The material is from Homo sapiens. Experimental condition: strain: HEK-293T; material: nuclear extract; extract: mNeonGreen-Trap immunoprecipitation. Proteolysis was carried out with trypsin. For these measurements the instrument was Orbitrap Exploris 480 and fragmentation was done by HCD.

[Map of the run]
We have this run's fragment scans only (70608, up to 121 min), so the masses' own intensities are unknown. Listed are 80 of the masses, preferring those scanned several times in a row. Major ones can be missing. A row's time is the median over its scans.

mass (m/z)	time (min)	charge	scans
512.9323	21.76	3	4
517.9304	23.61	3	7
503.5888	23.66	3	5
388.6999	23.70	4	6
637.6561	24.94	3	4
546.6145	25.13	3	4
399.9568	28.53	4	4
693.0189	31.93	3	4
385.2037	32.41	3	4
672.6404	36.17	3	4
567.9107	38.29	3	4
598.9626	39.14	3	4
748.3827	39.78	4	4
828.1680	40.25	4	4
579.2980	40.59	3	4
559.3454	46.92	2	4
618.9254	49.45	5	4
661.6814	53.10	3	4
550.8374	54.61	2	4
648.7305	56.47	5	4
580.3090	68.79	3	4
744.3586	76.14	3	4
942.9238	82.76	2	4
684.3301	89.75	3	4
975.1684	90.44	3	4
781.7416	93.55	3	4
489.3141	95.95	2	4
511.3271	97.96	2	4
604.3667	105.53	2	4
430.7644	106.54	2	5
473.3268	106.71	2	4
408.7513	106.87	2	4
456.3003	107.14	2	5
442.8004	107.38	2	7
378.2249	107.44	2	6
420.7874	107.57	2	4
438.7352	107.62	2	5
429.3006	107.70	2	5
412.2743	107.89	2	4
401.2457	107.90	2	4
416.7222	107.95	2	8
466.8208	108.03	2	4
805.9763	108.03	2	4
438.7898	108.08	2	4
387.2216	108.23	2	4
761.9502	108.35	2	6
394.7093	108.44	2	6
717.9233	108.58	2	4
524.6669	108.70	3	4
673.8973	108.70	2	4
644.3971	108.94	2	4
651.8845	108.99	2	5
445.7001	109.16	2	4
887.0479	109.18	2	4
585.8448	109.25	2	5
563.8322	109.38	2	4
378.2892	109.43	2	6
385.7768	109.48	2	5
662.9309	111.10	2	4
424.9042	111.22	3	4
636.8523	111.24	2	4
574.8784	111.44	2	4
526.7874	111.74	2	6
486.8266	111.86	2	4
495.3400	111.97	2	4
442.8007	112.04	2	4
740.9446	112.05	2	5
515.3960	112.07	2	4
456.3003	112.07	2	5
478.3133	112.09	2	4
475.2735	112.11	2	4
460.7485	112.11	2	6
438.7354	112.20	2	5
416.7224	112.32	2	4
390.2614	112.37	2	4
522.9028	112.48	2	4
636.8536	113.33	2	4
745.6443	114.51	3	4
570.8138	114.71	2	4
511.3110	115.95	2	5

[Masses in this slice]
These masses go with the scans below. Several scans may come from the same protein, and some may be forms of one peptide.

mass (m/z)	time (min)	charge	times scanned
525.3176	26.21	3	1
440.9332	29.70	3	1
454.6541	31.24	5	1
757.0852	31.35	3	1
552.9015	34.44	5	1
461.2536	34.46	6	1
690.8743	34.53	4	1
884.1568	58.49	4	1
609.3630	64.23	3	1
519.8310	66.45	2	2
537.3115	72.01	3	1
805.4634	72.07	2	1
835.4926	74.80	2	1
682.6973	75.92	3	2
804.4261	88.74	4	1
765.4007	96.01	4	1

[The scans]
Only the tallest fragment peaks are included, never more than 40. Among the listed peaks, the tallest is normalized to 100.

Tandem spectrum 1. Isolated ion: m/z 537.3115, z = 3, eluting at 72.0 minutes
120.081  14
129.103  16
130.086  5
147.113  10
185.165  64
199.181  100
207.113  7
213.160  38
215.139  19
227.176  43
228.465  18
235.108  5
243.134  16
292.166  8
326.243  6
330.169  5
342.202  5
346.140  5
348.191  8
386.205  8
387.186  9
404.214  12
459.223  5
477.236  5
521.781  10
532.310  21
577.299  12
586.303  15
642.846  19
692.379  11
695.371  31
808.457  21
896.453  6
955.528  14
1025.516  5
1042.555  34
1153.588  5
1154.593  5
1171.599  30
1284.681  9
Candidates, best first:
  LLVLESFLYKQEK: 0.99
From: FLYWCH-type zinc finger-containing protein 1 (FLYWCH1, Q4VC44)
Peak labels: immonium F at 120.081, y1-H2O at 129.103, y1-NH3 at 130.086, y1 at 147.113, int LV-CO at 185.165, a2 at 199.181, int SF-CO at 207.113, int LV at 213.160, int LE-CO at 215.139, b2 at 227.176, int SF at 235.108, int LE at 243.134, int YK at 292.166, b3 at 326.243, int LES at 330.169, int VLE at 342.202, y5++ at 348.191, y3-H2O at 386.205, y3-NH3 at 387.186, y3 at 404.214, int LESF at 477.236, y8++ at 521.781, y4 at 532.310, y9-H2O++ at 577.299, y9++ at 586.303, y10++ at 642.846, y11++ at 692.379, y5 at 695.371, y6 at 808.457, y7 at 955.528, y8 at 1042.555, y9-H2O at 1153.588, y9-H2O isotope at 1154.593, y9 at 1171.599, y10 at 1284.681

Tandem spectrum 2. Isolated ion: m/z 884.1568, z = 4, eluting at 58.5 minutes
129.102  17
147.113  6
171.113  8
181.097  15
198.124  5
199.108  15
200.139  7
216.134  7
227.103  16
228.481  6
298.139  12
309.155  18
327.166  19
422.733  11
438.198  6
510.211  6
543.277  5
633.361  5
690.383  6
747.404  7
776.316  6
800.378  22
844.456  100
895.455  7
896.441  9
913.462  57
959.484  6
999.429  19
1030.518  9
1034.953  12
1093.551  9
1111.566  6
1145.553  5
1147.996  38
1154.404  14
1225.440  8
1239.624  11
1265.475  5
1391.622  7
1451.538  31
Candidates, best first:
  AKVEDQELPTQPEAPDEHQDMDADPGGPEFLK: 0.99
From: FLYWCH-type zinc finger-containing protein 1 (FLYWCH1, Q4VC44)
Peak labels: y1-H2O at 129.102, y1 at 147.113, int PT-CO at 171.113, int PT-H2O at 181.097, int PT at 199.108, b2 at 200.139, int PE at 227.103, int PEA at 298.139, int PGGP at 309.155, b6-H2O++ at 327.166, y8++ at 422.733, int PGGPE at 438.198, b5 at 543.277, y5 at 633.361, y6 at 690.383, y7 at 747.404, b7 at 800.378, y8 at 844.456, b8-H2O at 895.455, b8-NH3 at 896.441, b8 at 913.462, y9 at 959.484, y18++ at 999.429, y10 at 1030.518, y19++ at 1034.953, b10-H2O at 1093.551, b10 at 1111.566, y11 at 1145.553, y21++ at 1147.996, b11 at 1239.624, y13 at 1391.622

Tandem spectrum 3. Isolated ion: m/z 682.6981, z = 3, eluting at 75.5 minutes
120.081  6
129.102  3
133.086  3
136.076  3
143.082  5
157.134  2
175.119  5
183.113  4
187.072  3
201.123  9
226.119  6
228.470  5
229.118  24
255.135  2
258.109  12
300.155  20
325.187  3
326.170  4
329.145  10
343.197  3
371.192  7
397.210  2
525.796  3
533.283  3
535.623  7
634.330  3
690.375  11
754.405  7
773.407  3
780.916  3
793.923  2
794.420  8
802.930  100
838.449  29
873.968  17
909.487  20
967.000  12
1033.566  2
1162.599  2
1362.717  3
Candidates, best first:
  LDAAAPQSLEFLRTPFGGR: 0.99
From: FLYWCH-type zinc finger-containing protein 1 (FLYWCH1, Q4VC44)
Peak labels: immonium F at 120.081, int AA at 143.082, y1 at 175.119, int DA at 187.072, a2 at 201.123, int PQ at 226.119, b2 at 229.118, int DAA at 258.109, b3 at 300.155, int DAAA at 329.145, a4 at 343.197, b4 at 371.192, y9++ at 525.796, y5 at 533.283, y6 at 634.330, y12++ at 690.375, y13++ at 754.405, y7-NH3 at 773.407, y14-H2O++ at 793.923, y14-NH3++ at 794.420, y14++ at 802.930, y15++ at 838.449, y16++ at 873.968, y17++ at 909.487, y18++ at 967.000, y9-NH3 at 1033.566, y10-NH3 at 1162.599, y12-NH3 at 1362.717

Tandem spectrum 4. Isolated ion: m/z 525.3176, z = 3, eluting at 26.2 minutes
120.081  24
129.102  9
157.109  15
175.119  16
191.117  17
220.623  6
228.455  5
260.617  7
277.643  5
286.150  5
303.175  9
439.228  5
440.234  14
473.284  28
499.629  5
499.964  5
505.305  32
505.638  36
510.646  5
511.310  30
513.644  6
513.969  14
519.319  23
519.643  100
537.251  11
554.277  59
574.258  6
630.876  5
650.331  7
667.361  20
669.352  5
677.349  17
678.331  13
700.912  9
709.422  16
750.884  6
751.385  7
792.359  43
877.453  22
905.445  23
Candidates, best first:
  RGPGPLTLTRPRPR: 0.60
  something else: 0.40
From: FLYWCH-type zinc finger-containing protein 1 (FLYWCH1, Q4VC44), if the peptide is right
Peak labels: y1-H2O at 157.109, y1 at 175.119, y13+++ at 473.284, int TRPR at 511.310, precursor-H2O+++ at 519.319, precursor-NH3+++ at 519.643, y13-NH3++ at 700.912, y13++ at 709.422
Another precursor seems to contribute: AFSRSENLINHQR, 3+, precursor 524.61. Ions: y2 at 303.175, y3 at 440.234, y4 at 554.277, y5 at 667.361, b7 at 792.359, b8 at 905.445

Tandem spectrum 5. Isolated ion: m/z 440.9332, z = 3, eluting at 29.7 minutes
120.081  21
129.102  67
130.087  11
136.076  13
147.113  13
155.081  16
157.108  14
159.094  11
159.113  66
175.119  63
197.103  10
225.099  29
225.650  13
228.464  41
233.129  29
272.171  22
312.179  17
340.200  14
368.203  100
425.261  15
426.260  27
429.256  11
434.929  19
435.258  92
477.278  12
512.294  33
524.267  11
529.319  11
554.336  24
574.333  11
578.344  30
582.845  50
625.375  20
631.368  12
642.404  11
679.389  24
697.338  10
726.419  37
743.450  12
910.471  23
Candidates, best first:
  RGPGPLTLTRPR: 0.99
From: FLYWCH-type zinc finger-containing protein 1 (FLYWCH1, Q4VC44)
Peak labels: int GP at 155.081, y1-H2O at 157.108, y1 at 175.119, b2-NH3 at 197.103, b5++ at 233.129, y2 at 272.171, b7++ at 340.200, b4 at 368.203, precursor-H2O+++ at 434.929, precursor-NH3+++ at 435.258, y4-NH3 at 512.294, y4 at 529.319, y10++ at 554.336, y11-NH3++ at 574.333, b6 at 578.344, y11++ at 582.845, y5-NH3 at 625.375, y5 at 642.404, b7 at 679.389, y6-NH3 at 726.419, y6 at 743.450

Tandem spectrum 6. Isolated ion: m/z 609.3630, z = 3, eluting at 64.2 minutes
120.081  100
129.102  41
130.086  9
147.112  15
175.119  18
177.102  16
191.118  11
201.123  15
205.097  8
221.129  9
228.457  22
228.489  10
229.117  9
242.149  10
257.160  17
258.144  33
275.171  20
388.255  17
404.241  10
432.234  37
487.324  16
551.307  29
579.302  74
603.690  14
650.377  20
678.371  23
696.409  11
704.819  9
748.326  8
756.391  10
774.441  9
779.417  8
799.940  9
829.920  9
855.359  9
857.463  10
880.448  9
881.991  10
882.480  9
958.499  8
Candidates, best first:
  RSILGLGQARPLEFLR: 0.90
From: FLYWCH-type zinc finger-containing protein 1 (FLYWCH1, Q4VC44)
Peak labels: immonium F at 120.081, y1 at 175.119, b8-H2O++ at 404.241, precursor-NH3+++ at 603.690, y11++ at 650.377, b13++ at 696.409, y6 at 774.441
Another precursor seems to contribute: RGFAFVTFDDHDSVDKIVIQK, 4+, precursor 610.07. Ions: y1 at 147.112, y2 at 275.171, y3 at 388.255, b4 at 432.234, y4 at 487.324, b5 at 579.302, b6 at 678.371, b7 at 779.417

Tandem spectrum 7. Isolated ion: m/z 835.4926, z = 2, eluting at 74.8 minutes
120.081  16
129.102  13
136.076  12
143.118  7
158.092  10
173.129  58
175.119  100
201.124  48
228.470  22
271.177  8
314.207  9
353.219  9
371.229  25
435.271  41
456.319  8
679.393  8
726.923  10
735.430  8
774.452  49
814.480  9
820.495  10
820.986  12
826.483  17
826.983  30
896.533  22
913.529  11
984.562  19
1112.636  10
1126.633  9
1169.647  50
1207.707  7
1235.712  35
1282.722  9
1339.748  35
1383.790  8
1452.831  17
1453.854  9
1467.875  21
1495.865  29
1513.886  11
Candidates, best first:
  SILGLGQARPLEFLR: 0.90
From: FLYWCH-type zinc finger-containing protein 1 (FLYWCH1, Q4VC44)
Peak labels: immonium F at 120.081, y1-NH3 at 158.092, a2 at 173.129, y1 at 175.119, b2 at 201.124, y2-NH3 at 271.177, b3 at 314.207, b4-H2O at 353.219, b4 at 371.229, y3 at 435.271, y13-NH3++ at 726.923, y13++ at 735.430, y6 at 774.452, precursor-H2O++ at 826.483, precursor-NH3++ at 826.983, b9 at 896.533, y7-NH3 at 913.529, y8-NH3 at 984.562, y10-NH3 at 1169.647, b12 at 1235.712, y11-NH3 at 1282.722, y12-NH3 at 1339.748, y13-NH3 at 1452.831, a14 at 1467.875, b14 at 1495.865

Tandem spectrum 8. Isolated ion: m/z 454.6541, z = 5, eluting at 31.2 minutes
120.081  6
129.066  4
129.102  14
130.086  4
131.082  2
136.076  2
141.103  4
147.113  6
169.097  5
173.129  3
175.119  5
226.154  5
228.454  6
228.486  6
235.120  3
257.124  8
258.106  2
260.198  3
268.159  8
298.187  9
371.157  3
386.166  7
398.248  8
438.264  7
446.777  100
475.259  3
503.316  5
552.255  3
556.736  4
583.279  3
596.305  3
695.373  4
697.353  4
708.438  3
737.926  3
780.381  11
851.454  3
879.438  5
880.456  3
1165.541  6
Candidates, best first:
  AGQEPSPKPGTDVIPAAPRKPR: 0.90
From: FLYWCH-type zinc finger-containing protein 1 (FLYWCH1, Q4VC44)
Peak labels: b2 at 129.066, int PA-CO at 141.103, int PA at 169.097, y1 at 175.119, int PK at 226.154, b3 at 257.124, int QE at 258.106, y8+++ at 298.187, int PGTD at 371.157, b4 at 386.166, y7++ at 398.248, y8-NH3++ at 438.264, y8++ at 446.777, y9++ at 503.316, b12++ at 583.279, int PKPGTD at 596.305, y14++ at 737.926, b12 at 1165.541

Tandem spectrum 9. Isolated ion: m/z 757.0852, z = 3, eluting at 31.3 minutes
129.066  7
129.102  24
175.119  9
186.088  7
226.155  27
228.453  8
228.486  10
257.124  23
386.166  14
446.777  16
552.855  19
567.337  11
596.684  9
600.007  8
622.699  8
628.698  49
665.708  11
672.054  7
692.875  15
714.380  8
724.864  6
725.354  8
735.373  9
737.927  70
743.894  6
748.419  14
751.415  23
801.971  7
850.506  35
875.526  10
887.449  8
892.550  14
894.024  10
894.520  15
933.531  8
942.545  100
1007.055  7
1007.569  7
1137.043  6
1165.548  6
The same neutral mass as scan 8, in a different charge state and at about the same time. Recurring here: scan 8's b2, b3, b4, b12, y1, y8++ and y14++.
Candidates, best first:
  AGQEPSPKPGTDVIPAAPRKPR: 0.90
From: FLYWCH-type zinc finger-containing protein 1 (FLYWCH1, Q4VC44)
Peak labels: b2 at 129.066, y1 at 175.119, int GQ at 186.088, int PK at 226.155, b3 at 257.124, b4 at 386.166, y8++ at 446.777, y10++ at 552.855, y14++ at 737.927, precursor-NH3+++ at 751.415, y15++ at 801.971, y16++ at 850.506, y8-NH3 at 875.526, y8 at 892.550, y17++ at 894.024, y17++ isotope at 894.520, y18-H2O++ at 933.531, y18++ at 942.545, y19++ at 1007.055, b12 at 1165.548

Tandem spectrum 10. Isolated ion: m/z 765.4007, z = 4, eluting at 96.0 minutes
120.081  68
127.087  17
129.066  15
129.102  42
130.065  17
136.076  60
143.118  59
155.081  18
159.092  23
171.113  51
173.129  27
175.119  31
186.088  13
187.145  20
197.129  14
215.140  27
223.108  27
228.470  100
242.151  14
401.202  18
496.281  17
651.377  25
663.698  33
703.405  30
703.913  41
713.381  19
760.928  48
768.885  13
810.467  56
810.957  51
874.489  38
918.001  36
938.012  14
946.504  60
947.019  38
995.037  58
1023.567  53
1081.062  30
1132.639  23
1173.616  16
Candidates, best first:
  AVETLQAGQDGPGSQVDTLLRGVDSLLYR: 0.99
From: FLYWCH-type zinc finger-containing protein 1 (FLYWCH1, Q4VC44)
Peak labels: int GP-CO at 127.087, int AG at 129.066, immonium Y at 136.076, a2 at 143.118, int GP at 155.081, b2 at 171.113, y1 at 175.119, int GQ at 186.088, int TL-CO at 187.145, int TL-H2O at 197.129, int TL at 215.140, int LQ at 242.151, b4 at 401.202, b5-H2O at 496.281, y5 at 651.377, y18+++ at 663.698, y12++ at 703.405, y12++ isotope at 703.913, b7 at 713.381, y13++ at 760.928, y14++ at 810.467, y15++ at 874.489, y16++ at 918.001, y17-NH3++ at 938.012, y17++ at 946.504, y18++ at 995.037, y19++ at 1023.567, y20++ at 1081.062, y22++ at 1173.616

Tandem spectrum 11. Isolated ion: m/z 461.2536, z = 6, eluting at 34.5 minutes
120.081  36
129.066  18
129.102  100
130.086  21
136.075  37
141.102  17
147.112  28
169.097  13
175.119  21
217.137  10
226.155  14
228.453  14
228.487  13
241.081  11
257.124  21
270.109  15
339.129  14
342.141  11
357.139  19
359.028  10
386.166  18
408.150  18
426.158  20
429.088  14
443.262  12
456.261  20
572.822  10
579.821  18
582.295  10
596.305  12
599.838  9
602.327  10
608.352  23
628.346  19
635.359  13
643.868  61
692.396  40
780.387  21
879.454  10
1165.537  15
Candidates, best first:
  AGQEPSPKPGTDVIPAAPRKPREFSK picked at isotope +2: 0.90
From: FLYWCH-type zinc finger-containing protein 1 (FLYWCH1, Q4VC44)
Peak labels: immonium F at 120.081, b2 at 129.066, y1-H2O at 129.102, y1-NH3 at 130.086, y1 at 147.112, b3 at 257.124, b4 at 386.166, int PKPGTD at 596.305, y10-NH3++ at 599.838, y10++ at 608.352, y11-NH3++ at 635.359, y11++ at 643.868, y12++ at 692.396, b12 at 1165.537

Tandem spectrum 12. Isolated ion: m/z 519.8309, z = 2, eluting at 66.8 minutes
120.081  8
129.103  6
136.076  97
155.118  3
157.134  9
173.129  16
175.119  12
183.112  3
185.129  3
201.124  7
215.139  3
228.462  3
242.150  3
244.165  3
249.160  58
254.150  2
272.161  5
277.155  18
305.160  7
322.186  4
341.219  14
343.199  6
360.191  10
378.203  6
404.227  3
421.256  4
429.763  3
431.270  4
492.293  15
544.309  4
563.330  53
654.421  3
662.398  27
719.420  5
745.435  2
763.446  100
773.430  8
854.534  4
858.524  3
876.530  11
Candidates, best first:
  ALSLLSLPPK: 0.90
From: FLYWCH-type zinc finger-containing protein 1 (FLYWCH1, Q4VC44)
Peak labels: y1-H2O at 129.103, a2 at 157.134, b2 at 185.129, y2 at 244.165, b3-H2O at 254.150, b3 at 272.161, y3 at 341.219, y6 at 654.421, y8 at 854.534
Another precursor seems to contribute: YLTVAAVFR, 2+, precursor 520.30. Ions: y1 at 175.119, b2 at 277.155, y2 at 322.186, b3 at 378.203, y3 at 421.256, y4 at 492.293, y5 at 563.330, y6 at 662.398, y7 at 763.446, y8 at 876.530

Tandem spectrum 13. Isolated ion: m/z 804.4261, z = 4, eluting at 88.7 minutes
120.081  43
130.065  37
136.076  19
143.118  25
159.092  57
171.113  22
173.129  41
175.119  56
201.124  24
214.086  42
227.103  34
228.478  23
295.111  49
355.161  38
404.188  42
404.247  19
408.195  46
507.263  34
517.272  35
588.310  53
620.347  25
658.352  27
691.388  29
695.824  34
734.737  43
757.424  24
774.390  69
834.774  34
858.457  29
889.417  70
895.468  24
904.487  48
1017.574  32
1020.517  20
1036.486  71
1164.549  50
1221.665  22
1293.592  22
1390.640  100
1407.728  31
Candidates, best first:
  AVETLQAGQDGPGSQVDTLLRGVDSLLYRR: 0.60
  something else: 0.40
From: FLYWCH-type zinc finger-containing protein 1 (FLYWCH1, Q4VC44), if the peptide is right
Peak labels: immonium Y at 136.076, a2 at 143.118, b2 at 171.113, y1 at 175.119, y6++ at 404.247, y20+++ at 734.737, y23+++ at 834.774, y24+++ at 858.457, b14-H2O at 1293.592
Another precursor seems to contribute: FM[Oxidation]LVLASNQPEQFDWAINDR, 3+, precursor 804.05. Ions: b2 at 295.111, y3 at 404.188, b3 at 408.195, b4 at 507.263, y4 at 517.272, y5 at 588.310, b5 at 620.347, b6 at 691.388, y6 at 774.390, y7 at 889.417, b9 at 1020.517, y8 at 1036.486, y9 at 1164.549, y11 at 1390.640

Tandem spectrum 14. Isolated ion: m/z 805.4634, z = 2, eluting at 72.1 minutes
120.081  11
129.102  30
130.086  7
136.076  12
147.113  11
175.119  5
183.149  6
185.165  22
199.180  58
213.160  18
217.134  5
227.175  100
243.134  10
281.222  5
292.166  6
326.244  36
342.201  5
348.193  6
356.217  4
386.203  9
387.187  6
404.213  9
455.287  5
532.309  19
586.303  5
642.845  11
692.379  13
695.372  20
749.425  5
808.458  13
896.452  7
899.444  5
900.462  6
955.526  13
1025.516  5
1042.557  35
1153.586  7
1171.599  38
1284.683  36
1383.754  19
The same neutral mass as scan 1, at another charge and at about the same time. Recurring here: that scan's y6, y7, y8, y9, y9++, y10, y10++ and y11++.
Candidates, best first:
  LLVLESFLYKQEK: 0.99
From: FLYWCH-type zinc finger-containing protein 1 (FLYWCH1, Q4VC44)
Peak labels: immonium F at 120.081, y1-H2O at 129.102, y1-NH3 at 130.086, immonium Y at 136.076, y1 at 147.113, int LV-CO at 185.165, a2 at 199.180, int LV at 213.160, b2 at 227.175, int LE at 243.134, int YK at 292.166, b3 at 326.244, int VLE at 342.201, int SFL at 348.193, y3-H2O at 386.203, y3-NH3 at 387.187, y3 at 404.213, int LVLE at 455.287, y4 at 532.309, y9++ at 586.303, y10++ at 642.845, y11++ at 692.379, y5 at 695.372, y6 at 808.458, y7 at 955.526, y8 at 1042.557, y9-H2O at 1153.586, y9 at 1171.599, y10 at 1284.683, y11 at 1383.754

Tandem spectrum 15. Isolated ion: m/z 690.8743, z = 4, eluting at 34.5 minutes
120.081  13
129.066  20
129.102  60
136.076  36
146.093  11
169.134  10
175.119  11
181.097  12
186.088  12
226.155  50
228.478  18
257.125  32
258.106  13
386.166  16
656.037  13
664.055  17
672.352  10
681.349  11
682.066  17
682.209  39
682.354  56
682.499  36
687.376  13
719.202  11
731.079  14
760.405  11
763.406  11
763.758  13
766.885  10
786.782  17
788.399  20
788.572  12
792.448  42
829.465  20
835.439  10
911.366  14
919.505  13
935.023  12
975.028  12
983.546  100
Against scan 8, the neutral mass is about 491.23 Da heavier. Recurring here: scan 8's b2, b3 and b4. Shifted by that mass, divided by the ion's charge: scan 8's y14++ to 983.546 (y18++ here).
Candidates, best first:
  AGQEPSPKPGTDVIPAAPRKPREFSK: 0.90
From: FLYWCH-type zinc finger-containing protein 1 (FLYWCH1, Q4VC44)
Peak labels: immonium F at 120.081, b2 at 129.066, y1-H2O at 129.102, b3 at 257.125, b4 at 386.166, y18+++ at 656.037, y20+++ at 731.079, y6 at 763.406, y22+++ at 792.448, y17++ at 935.023, y18-NH3++ at 975.028, y18++ at 983.546

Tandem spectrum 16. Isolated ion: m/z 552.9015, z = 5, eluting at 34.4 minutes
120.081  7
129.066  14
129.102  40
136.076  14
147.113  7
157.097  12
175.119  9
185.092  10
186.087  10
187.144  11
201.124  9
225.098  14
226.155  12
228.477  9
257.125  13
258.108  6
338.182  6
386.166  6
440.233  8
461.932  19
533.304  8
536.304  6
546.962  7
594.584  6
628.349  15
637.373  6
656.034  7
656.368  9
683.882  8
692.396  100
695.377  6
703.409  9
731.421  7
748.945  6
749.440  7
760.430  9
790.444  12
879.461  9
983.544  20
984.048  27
The same neutral mass as scan 15, at another charge and at about the same time. Shared peaks include that scan's b2, b3, b4, y18++ and y18+++.
Candidates, best first:
  AGQEPSPKPGTDVIPAAPRKPREFSK: 0.90
From: FLYWCH-type zinc finger-containing protein 1 (FLYWCH1, Q4VC44)
Peak labels: immonium F at 120.081, b2 at 129.066, y1-H2O at 129.102, y1 at 147.113, b3 at 257.125, b4 at 386.166, y12+++ at 461.932, y18+++ at 656.034, y18+++ isotope at 656.368, y12-NH3++ at 683.882, y12++ at 692.396, y13++ at 748.945, y13++ isotope at 749.440, y18++ at 983.544, y18++ isotope at 984.048
Another precursor seems to contribute: SHLSLVGTASGLGSNKK, 3+, precursor 552.64. Ions: b2 at 225.098, b3 at 338.182, y5 at 533.304, y7 at 703.409, y8 at 790.444

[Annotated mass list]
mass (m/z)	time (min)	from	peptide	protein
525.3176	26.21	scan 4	RGPGPLTLTRPRPR (uncertain)	FLYWCH1, if the peptide is right
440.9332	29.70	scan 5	RGPGPLTLTRPR	FLYWCH1
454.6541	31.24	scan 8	AGQEPSPKPGTDVIPAAPRKPR	FLYWCH1
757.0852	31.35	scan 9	AGQEPSPKPGTDVIPAAPRKPR	FLYWCH1
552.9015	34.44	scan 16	AGQEPSPKPGTDVIPAAPRKPREFSK	FLYWCH1
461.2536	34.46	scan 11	AGQEPSPKPGTDVIPAAPRKPREFSK picked at isotope +2	FLYWCH1
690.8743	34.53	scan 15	AGQEPSPKPGTDVIPAAPRKPREFSK	FLYWCH1
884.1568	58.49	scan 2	AKVEDQELPTQPEAPDEHQDMDADPGGPEFLK	FLYWCH1
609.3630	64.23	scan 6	RSILGLGQARPLEFLR	FLYWCH1
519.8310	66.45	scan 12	ALSLLSLPPK	FLYWCH1
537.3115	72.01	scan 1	LLVLESFLYKQEK	FLYWCH1
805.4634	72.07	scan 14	LLVLESFLYKQEK	FLYWCH1
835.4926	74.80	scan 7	SILGLGQARPLEFLR	FLYWCH1
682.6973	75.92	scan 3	LDAAAPQSLEFLRTPFGGR	FLYWCH1
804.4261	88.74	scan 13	AVETLQAGQDGPGSQVDTLLRGVDSLLYRR (uncertain)	FLYWCH1, if the peptide is right
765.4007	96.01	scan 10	AVETLQAGQDGPGSQVDTLLRGVDSLLYR	FLYWCH1

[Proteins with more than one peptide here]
- Scans 1, 2, 3, 5, 6, 7, 8, 9, 10, 11, 12, 14, 15 and 16: 10 peptides of FLYWCH-type zinc finger-containing protein 1 (FLYWCH1, Q4VC44). These scans cover residues 16-41, 106-137, 249-258, 260-275, 347-387 and 392-423 of its 716 residues. Scans 4 and 13 may belong here too.